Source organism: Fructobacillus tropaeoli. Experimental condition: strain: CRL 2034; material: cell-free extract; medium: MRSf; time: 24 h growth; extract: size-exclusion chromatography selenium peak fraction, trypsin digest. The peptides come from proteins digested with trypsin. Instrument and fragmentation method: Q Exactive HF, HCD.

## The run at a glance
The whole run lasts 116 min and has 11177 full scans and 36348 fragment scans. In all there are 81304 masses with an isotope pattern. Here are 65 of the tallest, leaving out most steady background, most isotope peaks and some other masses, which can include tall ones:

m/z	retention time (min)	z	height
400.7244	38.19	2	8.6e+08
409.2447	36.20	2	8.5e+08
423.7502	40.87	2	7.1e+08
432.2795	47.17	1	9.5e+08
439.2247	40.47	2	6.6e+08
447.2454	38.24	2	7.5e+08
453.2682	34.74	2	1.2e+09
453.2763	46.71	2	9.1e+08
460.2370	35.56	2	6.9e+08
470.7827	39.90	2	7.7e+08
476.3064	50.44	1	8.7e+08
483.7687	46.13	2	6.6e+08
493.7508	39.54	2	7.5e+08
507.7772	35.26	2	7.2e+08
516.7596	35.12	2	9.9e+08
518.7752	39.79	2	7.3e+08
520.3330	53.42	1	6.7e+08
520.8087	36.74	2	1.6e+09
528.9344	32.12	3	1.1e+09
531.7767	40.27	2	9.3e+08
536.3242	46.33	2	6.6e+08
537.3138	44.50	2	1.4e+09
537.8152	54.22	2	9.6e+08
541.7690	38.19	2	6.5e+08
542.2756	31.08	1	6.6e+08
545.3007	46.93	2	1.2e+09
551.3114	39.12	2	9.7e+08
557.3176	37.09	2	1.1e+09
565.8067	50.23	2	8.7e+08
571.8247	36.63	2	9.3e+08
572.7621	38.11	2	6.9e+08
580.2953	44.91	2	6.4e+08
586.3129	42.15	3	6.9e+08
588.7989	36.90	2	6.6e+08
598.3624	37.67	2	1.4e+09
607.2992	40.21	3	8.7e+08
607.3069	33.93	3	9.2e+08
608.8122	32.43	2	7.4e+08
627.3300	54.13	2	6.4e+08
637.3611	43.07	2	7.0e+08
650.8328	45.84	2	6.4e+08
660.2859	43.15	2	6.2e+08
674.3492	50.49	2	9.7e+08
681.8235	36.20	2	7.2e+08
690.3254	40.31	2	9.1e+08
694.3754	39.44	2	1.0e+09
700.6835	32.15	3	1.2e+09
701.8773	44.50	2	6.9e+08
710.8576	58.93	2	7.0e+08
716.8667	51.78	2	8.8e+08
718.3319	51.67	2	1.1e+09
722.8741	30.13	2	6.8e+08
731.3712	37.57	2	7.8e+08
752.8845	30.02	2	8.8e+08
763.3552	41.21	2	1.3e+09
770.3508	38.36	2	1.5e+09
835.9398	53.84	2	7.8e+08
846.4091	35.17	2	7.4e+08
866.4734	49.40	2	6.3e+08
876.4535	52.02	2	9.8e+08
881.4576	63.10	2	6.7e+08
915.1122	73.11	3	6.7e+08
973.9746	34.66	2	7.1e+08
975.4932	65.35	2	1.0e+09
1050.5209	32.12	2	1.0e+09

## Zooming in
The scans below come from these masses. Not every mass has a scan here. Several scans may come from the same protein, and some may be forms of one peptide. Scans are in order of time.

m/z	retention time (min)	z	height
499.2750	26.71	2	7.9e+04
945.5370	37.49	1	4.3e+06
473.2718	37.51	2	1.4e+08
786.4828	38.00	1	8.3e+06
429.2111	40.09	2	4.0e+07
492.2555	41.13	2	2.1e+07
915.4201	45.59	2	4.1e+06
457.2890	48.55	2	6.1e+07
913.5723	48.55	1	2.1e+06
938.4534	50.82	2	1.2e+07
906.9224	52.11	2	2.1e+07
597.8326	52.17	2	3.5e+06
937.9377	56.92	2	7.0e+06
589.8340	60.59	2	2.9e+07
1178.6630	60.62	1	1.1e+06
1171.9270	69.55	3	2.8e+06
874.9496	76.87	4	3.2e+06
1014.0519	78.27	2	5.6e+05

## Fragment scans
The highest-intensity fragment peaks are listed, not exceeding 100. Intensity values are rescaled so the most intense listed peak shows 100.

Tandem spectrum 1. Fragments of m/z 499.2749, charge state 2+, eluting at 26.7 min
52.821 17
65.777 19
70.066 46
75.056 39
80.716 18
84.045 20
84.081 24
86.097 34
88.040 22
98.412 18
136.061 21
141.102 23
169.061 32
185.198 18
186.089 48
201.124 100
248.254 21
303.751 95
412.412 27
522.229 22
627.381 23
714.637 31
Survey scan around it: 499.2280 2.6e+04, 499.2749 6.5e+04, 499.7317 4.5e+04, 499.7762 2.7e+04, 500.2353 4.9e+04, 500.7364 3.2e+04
Likeliest peptide: GQANPGVLNK
Certainty: uncertain
Protein: Aspartyl/glutamyl-tRNA(Asn/Gln) amidotransferase subunit B (gatB, A0A3F3HES4), if the peptide is right
What each peak is:
  627.381 y6
  186.089 b2
  169.061 b2-17
  70.066 imm P
  84.045 imm Q-17
  84.081 imm K-17
  86.097 imm L/I

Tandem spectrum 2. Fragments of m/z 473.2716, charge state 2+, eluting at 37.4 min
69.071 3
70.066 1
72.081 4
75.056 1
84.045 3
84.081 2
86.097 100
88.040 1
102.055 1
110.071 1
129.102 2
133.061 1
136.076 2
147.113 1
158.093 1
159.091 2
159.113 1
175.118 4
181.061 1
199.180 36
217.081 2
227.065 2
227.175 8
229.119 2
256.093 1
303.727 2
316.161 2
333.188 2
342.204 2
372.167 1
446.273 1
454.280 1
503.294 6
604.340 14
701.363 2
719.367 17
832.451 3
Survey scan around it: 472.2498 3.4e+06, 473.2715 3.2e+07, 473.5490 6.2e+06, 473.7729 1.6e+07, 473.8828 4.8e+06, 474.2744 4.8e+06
Likeliest peptide: ILDTGLSAR
Certainty: secure
Protein: Integral membrane protein (FTRO_0050120, A0A3F3HBC2)
What each peak is:
  175.118 y1
  333.188 y3
  446.273 y4
  503.294 y5
  604.340 y6
  719.367 y7
  832.451 y8
  227.175 b2
  342.204 b3
  158.093 y1-17
  316.161 y3-17
  701.363 y7-18
  199.180 a2
  217.081 internal-DT
  229.119 internal-LD
  86.097 imm L/I
  88.040 imm D

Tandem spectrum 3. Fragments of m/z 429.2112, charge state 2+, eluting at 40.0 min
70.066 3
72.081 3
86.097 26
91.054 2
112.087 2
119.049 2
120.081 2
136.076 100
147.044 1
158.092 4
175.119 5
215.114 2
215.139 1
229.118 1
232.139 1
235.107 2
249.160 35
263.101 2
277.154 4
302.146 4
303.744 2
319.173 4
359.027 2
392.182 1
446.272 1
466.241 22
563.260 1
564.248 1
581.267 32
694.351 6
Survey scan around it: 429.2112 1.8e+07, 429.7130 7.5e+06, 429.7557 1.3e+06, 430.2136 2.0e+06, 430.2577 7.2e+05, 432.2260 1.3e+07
Likeliest peptide: YLDFSGR
Certainty: secure
Protein: Integral membrane protein (FTRO_0050120, A0A3F3HBC2)
What each peak is:
  175.119 y1
  232.139 y2
  319.173 y3
  466.241 y4
  581.267 y5
  694.351 y6
  277.154 b2
  392.182 b3
  158.092 y1-17
  215.114 y2-17
  302.146 y3-17
  563.260 y5-18
  249.160 a2
  229.118 internal-LD
  235.107 internal-FS
  263.101 internal-DF
  86.097 imm L/I
  112.087 imm R-17
  120.081 imm F
  136.076 imm Y

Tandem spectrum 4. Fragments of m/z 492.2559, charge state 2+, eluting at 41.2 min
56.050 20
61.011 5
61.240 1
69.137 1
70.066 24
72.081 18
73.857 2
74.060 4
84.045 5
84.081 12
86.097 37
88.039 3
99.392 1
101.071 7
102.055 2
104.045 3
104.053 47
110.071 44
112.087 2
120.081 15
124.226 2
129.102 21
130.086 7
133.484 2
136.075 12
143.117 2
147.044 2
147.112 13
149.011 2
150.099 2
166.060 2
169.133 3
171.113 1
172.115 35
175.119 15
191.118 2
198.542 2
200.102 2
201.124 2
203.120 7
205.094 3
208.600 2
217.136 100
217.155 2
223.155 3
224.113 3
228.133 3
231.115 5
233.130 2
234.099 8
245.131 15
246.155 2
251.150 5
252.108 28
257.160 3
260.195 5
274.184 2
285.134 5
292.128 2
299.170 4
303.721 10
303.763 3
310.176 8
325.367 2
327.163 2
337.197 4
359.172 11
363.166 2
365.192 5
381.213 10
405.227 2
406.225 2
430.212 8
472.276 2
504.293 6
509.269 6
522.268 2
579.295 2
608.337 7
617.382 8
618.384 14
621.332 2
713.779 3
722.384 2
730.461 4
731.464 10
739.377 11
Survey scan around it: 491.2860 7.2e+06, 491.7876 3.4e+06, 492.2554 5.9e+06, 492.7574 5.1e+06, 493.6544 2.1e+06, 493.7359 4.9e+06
Likeliest peptide: MIMVQAYK
Certainty: secure
Protein: Integral membrane protein (FTRO_0050120, A0A3F3HBC2)
What each peak is:
  147.112 y1
  310.176 y2
  381.213 y3
  509.269 y4
  608.337 y5
  739.377 y6
  245.131 b2
  129.102 y1-18
  130.086 y1-17
  217.136 a2
  299.170 internal-VQA
  359.172 internal-MVQ
  363.166 internal-QAY
  430.212 internal-MVQA
  72.081 imm V
  84.045 imm Q-17
  84.081 imm K-17
  86.097 imm L/I
  101.071 imm Q
  104.053 imm M
  136.075 imm Y
Likely interfering peptide: GGHLLVMVR/2 at m/z 491.29, with y1 175.119, b3 252.108, b4 365.192, y3 405.227, y4 504.293, y5 617.382, y6 730.461

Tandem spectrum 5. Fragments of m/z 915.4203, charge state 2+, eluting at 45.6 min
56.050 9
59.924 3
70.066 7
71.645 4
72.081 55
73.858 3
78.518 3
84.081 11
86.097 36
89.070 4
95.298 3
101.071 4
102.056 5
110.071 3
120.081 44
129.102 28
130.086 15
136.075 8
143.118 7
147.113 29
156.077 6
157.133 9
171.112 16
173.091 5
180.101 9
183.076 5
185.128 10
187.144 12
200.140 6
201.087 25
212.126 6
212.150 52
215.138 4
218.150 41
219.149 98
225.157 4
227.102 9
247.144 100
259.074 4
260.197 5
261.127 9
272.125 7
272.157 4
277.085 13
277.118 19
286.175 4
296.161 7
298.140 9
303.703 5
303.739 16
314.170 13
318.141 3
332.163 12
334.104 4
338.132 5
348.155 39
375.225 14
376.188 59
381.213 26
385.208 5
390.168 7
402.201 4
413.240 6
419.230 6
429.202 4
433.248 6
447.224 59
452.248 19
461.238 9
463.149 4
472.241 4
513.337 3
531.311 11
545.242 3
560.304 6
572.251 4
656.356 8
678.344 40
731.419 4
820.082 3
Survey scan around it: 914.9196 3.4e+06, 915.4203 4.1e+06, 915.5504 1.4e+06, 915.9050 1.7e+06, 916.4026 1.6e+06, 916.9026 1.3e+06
Likeliest peptide: VFEAIM(ox)EGEEPEAYAK as its M+1 isotope
Certainty: secure
Protein: Aspartyl/glutamyl-tRNA(Asn/Gln) amidotransferase subunit B (gatB, A0A3F3HES4)
What each peak is:
  147.113 y1
  218.150 y2
  381.213 y3
  452.248 y4
  678.344 y6
  247.144 b2
  376.188 b3
  447.224 b4
  560.304 b5
  129.102 y1-18
  130.086 y1-17
  200.140 y2-18
  219.149 a2
  419.230 a4
  157.133 internal-AI-28
  173.091 internal-EA-28
  183.076 internal-EA-18
  185.128 internal-AI
  201.087 internal-EA
  227.102 internal-EP
  259.074 internal-M(ox)E-18
  261.127 internal-IM(ox)
  277.085 internal-M(ox)E
  277.118 internal-FE
  296.161 internal-EAI-18
  298.140 internal-PEA
  314.170 internal-EAI
  332.163 internal-AIM(ox)
  334.104 internal-M(ox)EG
  348.155 internal-FEA
  390.168 internal-IM(ox)E
  461.238 internal-FEAI
  463.149 internal-M(ox)EGE
  70.066 imm P
  72.081 imm V
  84.081 imm K-17
  86.097 imm L/I
  102.056 imm E
  120.081 imm F
  136.075 imm Y

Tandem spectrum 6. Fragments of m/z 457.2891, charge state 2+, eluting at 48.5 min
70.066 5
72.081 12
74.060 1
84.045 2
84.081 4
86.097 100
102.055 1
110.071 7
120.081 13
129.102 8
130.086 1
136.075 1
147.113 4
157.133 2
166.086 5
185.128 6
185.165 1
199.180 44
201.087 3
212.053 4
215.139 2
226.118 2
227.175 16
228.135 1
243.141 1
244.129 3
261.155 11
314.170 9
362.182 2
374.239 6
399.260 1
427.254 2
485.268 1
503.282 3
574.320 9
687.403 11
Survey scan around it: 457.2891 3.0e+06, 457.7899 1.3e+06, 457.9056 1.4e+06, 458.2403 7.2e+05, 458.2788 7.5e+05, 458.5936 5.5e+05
Likeliest peptide: LLLAELNK
Certainty: secure
Protein: Aspartyl/glutamyl-tRNA(Asn/Gln) amidotransferase subunit B (gatB, A0A3F3HES4)
What each peak is:
  147.113 y1
  261.155 y2
  374.239 y3
  503.282 y4
  574.320 y5
  687.403 y6
  227.175 b2
  129.102 y1-18
  130.086 y1-17
  244.129 y2-17
  485.268 y4-18
  243.141 y4-18^2
  199.180 a2
  157.133 internal-LA-28
  185.128 internal-LA
  201.087 internal-AE
  228.135 internal-LN
  314.170 internal-LAE
  427.254 internal-LLAE
  84.045 imm E-18
  84.081 imm K-17
  86.097 imm L/I
  102.055 imm E

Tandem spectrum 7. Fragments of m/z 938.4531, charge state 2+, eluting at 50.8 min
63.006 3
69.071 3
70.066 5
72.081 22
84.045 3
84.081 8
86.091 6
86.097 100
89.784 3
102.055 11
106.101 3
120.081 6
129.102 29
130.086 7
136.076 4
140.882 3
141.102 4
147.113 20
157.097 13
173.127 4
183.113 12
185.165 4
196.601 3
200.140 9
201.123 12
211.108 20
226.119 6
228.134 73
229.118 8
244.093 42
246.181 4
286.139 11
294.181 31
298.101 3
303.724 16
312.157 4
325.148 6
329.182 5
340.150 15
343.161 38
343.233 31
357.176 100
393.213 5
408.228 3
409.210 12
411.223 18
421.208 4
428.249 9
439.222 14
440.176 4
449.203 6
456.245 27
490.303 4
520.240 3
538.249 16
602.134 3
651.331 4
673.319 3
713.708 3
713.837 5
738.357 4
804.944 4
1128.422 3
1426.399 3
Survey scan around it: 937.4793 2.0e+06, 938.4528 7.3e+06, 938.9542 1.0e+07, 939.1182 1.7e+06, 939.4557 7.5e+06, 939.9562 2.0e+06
Likeliest peptide: INEVLDDNPQSIEDFK
Certainty: secure
Protein: Aspartyl/glutamyl-tRNA(Asn/Gln) amidotransferase subunit B (gatB, A0A3F3HES4)
What each peak is:
  147.113 y1
  294.181 y2
  409.210 y3
  538.249 y4
  651.331 y5
  228.134 b2
  357.176 b3
  456.245 b4
  129.102 y1-18
  130.086 y1-17
  520.240 y4-18
  211.108 b2-17
  340.150 b3-17
  439.222 b4-17
  200.140 a2
  329.182 a3
  428.249 a4
  173.127 internal-SI-28
  183.113 internal-SI-18
  201.123 internal-SI
  226.119 internal-PQ
  229.118 internal-EV
  244.093 internal-NE
  325.148 internal-NEV-18
  343.161 internal-NEV
  70.066 imm P
  72.081 imm V
  84.045 imm E-18
  84.081 imm K-17
  86.097 imm L/I
  102.055 imm E
  120.081 imm F

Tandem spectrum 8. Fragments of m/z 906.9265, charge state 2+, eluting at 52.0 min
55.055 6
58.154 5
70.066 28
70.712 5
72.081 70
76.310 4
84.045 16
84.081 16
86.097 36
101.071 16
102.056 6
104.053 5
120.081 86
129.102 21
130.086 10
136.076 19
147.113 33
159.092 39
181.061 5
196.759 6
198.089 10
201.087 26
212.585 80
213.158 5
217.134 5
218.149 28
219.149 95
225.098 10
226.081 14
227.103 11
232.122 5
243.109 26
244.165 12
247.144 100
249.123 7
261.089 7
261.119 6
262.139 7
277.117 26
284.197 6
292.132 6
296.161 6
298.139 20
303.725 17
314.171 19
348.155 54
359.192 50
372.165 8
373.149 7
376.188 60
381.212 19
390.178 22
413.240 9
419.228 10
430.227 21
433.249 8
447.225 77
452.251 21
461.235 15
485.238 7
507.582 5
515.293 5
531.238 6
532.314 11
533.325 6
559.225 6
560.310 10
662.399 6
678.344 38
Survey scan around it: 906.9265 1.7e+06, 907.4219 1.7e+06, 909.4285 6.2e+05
Likeliest peptide: VFEAIMEGEEPEAYAK
Certainty: secure
Protein: Aspartyl/glutamyl-tRNA(Asn/Gln) amidotransferase subunit B (gatB, A0A3F3HES4)
What each peak is:
  147.113 y1
  218.149 y2
  381.212 y3
  452.251 y4
  678.344 y6
  247.144 b2
  376.188 b3
  447.225 b4
  560.310 b5
  129.102 y1-18
  130.086 y1-17
  219.149 a2
  419.228 a4
  532.314 a5
  201.087 internal-EA
  227.103 internal-EP
  249.123 internal-FE-28
  261.089 internal-ME
  277.117 internal-FE
  296.161 internal-EAI-18
  298.139 internal-PEA
  314.171 internal-EAI
  348.155 internal-FEA
  70.066 imm P
  72.081 imm V
  84.045 imm E-18
  84.081 imm K-17
  86.097 imm L/I
  102.056 imm E
  104.053 imm M
  120.081 imm F
  136.076 imm Y

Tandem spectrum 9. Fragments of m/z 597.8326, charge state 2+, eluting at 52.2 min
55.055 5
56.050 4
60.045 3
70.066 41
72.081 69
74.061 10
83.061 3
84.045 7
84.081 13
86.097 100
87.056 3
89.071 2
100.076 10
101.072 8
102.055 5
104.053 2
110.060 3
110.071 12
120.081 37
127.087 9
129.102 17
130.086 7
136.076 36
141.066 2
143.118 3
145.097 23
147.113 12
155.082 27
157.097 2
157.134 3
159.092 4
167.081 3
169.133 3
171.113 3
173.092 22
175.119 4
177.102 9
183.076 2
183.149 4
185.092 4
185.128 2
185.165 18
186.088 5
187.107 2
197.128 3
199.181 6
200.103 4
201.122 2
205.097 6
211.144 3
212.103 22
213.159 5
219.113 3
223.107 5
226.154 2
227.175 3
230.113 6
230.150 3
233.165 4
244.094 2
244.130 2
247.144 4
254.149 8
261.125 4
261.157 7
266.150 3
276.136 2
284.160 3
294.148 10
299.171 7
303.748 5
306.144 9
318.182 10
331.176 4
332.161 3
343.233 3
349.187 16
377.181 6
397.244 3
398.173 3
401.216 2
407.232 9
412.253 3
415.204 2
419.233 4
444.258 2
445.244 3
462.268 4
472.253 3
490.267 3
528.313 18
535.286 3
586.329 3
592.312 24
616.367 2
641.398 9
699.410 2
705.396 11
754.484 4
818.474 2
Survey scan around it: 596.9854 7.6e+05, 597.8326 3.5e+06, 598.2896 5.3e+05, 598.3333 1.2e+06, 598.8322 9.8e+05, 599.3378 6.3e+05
Likeliest peptide: ATGFLIGQLM(ox)K
Certainty: secure
Protein: Aspartyl/glutamyl-tRNA(Asn/Gln) amidotransferase subunit B (gatB, A0A3F3HES4)
What each peak is:
  147.113 y1
  294.148 y2
  407.232 y3
  535.286 y4
  592.312 y5
  705.396 y6
  818.474 y7
  173.092 b2
  230.113 b3
  377.181 b4
  490.267 b5
  129.102 y1-18
  130.086 y1-17
  230.150 y2-64
  276.136 y2-18
  343.233 y3-64
  528.313 y5-64
  641.398 y6-64
  754.484 y7-64
  155.082 b2-18
  212.103 b3-18
  472.253 b5-18
  145.097 a2
  349.187 a4
  462.268 a5
  299.171 internal-IGQ
  306.144 internal-TGF
  318.182 internal-GFL
  412.253 internal-LIGQ
  74.061 imm T
  84.045 imm Q-17
  84.081 imm K-17
  86.097 imm L/I
  101.072 imm Q
  104.053 imm M
  120.081 imm F

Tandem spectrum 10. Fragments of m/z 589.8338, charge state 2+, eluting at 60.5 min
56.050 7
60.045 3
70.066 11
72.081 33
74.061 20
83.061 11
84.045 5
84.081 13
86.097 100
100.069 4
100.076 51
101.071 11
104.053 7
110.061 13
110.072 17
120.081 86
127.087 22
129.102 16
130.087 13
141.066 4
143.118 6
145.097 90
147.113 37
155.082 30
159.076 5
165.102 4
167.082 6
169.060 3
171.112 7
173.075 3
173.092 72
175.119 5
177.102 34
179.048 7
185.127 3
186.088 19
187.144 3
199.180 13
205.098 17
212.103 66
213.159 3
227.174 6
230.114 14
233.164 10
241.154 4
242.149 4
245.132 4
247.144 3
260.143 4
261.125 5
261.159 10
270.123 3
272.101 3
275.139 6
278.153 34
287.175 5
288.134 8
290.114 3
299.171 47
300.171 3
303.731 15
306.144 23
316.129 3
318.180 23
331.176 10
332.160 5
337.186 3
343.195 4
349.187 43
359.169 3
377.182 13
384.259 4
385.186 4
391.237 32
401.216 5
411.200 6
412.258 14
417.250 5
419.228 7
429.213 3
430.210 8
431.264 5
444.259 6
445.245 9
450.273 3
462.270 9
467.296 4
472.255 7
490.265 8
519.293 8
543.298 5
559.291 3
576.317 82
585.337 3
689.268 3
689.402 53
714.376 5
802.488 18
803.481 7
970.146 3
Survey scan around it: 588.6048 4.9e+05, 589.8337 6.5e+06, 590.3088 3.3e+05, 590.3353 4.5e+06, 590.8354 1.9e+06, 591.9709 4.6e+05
Compared with scan 9, the neutral mass is about 16.00 Da lighter. Recurring here: scan 9's b2, b3, b4, b5 and y1. Shifted by that mass: that scan's y2 to 278.153, y3 to 391.237, y4 to 519.293, y5 to 576.317, y6 to 689.402.
Likeliest peptide: ATGFLIGQLMK
Certainty: secure
Protein: Aspartyl/glutamyl-tRNA(Asn/Gln) amidotransferase subunit B (gatB, A0A3F3HES4)
What each peak is:
  147.113 y1
  278.153 y2
  391.237 y3
  519.293 y4
  576.317 y5
  689.402 y6
  802.488 y7
  173.092 b2
  230.114 b3
  377.182 b4
  490.265 b5
  129.102 y1-18
  130.087 y1-17
  260.143 y2-18
  261.125 y2-17
  559.291 y5-17
  155.082 b2-18
  212.103 b3-18
  359.169 b4-18
  472.255 b5-18
  585.337 b6-18
  145.097 a2
  349.187 a4
  462.270 a5
  141.066 internal-TG-18
  143.118 internal-IG-28
  159.076 internal-TG
  171.112 internal-IG
  177.102 internal-GF-28
  186.088 internal-GQ
  199.180 internal-LI-28
  205.098 internal-GF
  227.174 internal-LI
  233.164 internal-FL-28
  242.149 internal-QL
  245.132 internal-LM
  261.159 internal-FL
  288.134 internal-TGF-18
  299.171 internal-IGQ
  306.144 internal-TGF
  318.180 internal-GFL
  412.258 internal-LIGQ
  419.228 internal-TGFL
  430.210 internal-GQLM
  431.264 internal-GFLI
  74.061 imm T
  84.045 imm Q-17
  84.081 imm K-17
  86.097 imm L/I
  101.071 imm Q
  104.053 imm M
  120.081 imm F

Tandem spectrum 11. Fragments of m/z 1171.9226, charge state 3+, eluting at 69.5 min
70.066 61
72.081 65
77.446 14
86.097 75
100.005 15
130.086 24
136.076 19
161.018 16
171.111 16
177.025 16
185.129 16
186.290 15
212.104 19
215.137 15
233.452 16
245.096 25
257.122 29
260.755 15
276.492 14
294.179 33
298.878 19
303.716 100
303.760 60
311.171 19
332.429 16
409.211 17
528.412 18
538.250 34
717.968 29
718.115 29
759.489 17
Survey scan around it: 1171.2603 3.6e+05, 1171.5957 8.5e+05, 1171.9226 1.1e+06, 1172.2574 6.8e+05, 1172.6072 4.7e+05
Likeliest peptide: AQGLVQISDPAVLTPM(ox)INEVLDDNPQSIEDFK as its M+1 isotope
Certainty: uncertain
Protein: Aspartyl/glutamyl-tRNA(Asn/Gln) amidotransferase subunit B (gatB, A0A3F3HES4), if the peptide is right
What each peak is:
  294.179 y2
  409.211 y3
  538.250 y4
  257.122 b3
  130.086 y1-17
  70.066 imm P
  72.081 imm V
  86.097 imm L/I

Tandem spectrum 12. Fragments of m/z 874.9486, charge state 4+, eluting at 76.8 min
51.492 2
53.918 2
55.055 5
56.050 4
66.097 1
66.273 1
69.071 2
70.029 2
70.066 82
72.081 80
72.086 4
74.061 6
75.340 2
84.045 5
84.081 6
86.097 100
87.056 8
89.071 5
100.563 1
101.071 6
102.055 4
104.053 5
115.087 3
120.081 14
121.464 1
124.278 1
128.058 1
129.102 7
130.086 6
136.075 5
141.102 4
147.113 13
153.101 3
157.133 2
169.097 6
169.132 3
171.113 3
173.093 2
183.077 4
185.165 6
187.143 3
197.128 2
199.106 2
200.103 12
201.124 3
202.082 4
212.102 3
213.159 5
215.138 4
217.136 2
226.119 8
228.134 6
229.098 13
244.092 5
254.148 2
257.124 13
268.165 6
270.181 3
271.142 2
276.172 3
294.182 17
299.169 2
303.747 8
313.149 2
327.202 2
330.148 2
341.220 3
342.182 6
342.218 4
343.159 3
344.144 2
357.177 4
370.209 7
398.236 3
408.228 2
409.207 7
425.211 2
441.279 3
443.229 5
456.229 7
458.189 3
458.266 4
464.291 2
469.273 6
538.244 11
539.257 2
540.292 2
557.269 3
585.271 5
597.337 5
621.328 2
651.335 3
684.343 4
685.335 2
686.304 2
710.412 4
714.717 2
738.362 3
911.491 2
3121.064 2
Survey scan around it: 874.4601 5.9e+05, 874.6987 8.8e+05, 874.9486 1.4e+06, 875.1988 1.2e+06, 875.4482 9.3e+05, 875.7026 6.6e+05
Relative to scan 7, the neutral mass is about 1620.87 Da heavier. Shared peaks include scan 7's y1, y2, y3, y4 and y5.
Likeliest peptide: AQGLVQISDPAVLTPMINEVLDDNPQSIEDFK
Certainty: probable
Protein: Aspartyl/glutamyl-tRNA(Asn/Gln) amidotransferase subunit B (gatB, A0A3F3HES4)
What each peak is:
  147.113 y1
  74.061 y1^2
  294.182 y2
  409.207 y3
  538.244 y4
  651.335 y5
  738.362 y6
  539.257 y9^2
  200.103 b2
  257.124 b3
  370.209 b4
  469.273 b5
  597.337 b6
  710.412 b7
  129.102 y1-18
  130.086 y1-17
  276.172 y2-18
  425.211 y7-17^2
  183.077 b2-17
  441.279 a5
  141.102 internal-PA-28
  169.097 internal-PA
  171.113 internal-GL
  185.165 internal-LV-28
  187.143 internal-LT-28
  197.128 internal-LT-18
  199.106 internal-TP
  201.124 internal-IS
  212.102 internal-NP
  213.159 internal-LV
  215.138 internal-LT
  226.119 internal-PQ
  228.134 internal-VQ
  229.098 internal-PM
  244.092 internal-NE
  268.165 internal-PAV
  270.181 internal-GLV
  299.169 internal-QGL
  313.149 internal-PQS
  330.148 internal-TPM
  341.220 internal-LVQ
  342.182 internal-PMI
  343.159 internal-NEV
  344.144 internal-LDD
  357.177 internal-INE
  443.229 internal-LTPM
  456.229 internal-PMIN
  458.189 internal-LDDN
  585.271 internal-PMINE
  70.066 imm P
  72.081 imm V
  84.045 imm E-18
  84.081 imm K-17
  86.097 imm L/I
  87.056 imm N
  101.071 imm Q
  102.055 imm E
  104.053 imm M
  120.081 imm F

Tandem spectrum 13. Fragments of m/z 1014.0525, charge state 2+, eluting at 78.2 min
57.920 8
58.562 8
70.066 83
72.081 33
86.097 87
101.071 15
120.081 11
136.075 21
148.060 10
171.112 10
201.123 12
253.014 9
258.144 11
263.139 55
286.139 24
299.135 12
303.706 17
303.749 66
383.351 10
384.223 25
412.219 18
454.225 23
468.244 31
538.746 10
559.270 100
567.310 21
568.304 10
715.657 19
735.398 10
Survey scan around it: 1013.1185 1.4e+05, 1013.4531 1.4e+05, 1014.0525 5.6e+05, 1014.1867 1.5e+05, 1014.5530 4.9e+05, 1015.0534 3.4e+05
Likeliest peptide: none found

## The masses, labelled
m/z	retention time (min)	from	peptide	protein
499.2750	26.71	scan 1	GQANPGVLNK (uncertain)	gatB, if the peptide is right
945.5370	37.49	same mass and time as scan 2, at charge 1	ILDTGLSAR	Integral membrane protein (A0A3F3HBC2)
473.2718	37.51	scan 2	ILDTGLSAR	Integral membrane protein (A0A3F3HBC2)
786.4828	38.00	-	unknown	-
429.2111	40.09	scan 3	YLDFSGR	Integral membrane protein (A0A3F3HBC2)
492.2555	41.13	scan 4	MIMVQAYK	Integral membrane protein (A0A3F3HBC2)
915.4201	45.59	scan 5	VFEAIM(ox)EGEEPEAYAK as its M+1 isotope	gatB
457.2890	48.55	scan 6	LLLAELNK	gatB
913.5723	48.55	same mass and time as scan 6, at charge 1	LLLAELNK	gatB
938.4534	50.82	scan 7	INEVLDDNPQSIEDFK	gatB
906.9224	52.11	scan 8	VFEAIMEGEEPEAYAK	gatB
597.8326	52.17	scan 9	ATGFLIGQLM(ox)K	gatB
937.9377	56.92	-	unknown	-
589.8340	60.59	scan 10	ATGFLIGQLMK	gatB
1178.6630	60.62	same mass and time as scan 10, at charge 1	ATGFLIGQLMK	gatB
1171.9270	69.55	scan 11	AQGLVQISDPAVLTPM(ox)INEVLDDNPQSIEDFK as its M+1 isotope (uncertain)	gatB, if the peptide is right
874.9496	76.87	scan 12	AQGLVQISDPAVLTPMINEVLDDNPQSIEDFK	gatB
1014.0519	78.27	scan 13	unknown	-

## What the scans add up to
- Scans 2, 3 and 4: 3 peptides of Integral membrane protein (FTRO_0050120, A0A3F3HBC2). These scans cover residues 1-8, 14-20 and 97-105 of its 154 residues.
- Scans 5, 6, 7, 8, 9, 10 and 12: 5 peptides of Aspartyl/glutamyl-tRNA(Asn/Gln) amidotransferase subunit B (gatB, A0A3F3HES4). These scans cover residues 398-445, 451-461 and 475-482 of its 483 residues. Scans 1 and 11 may belong here too.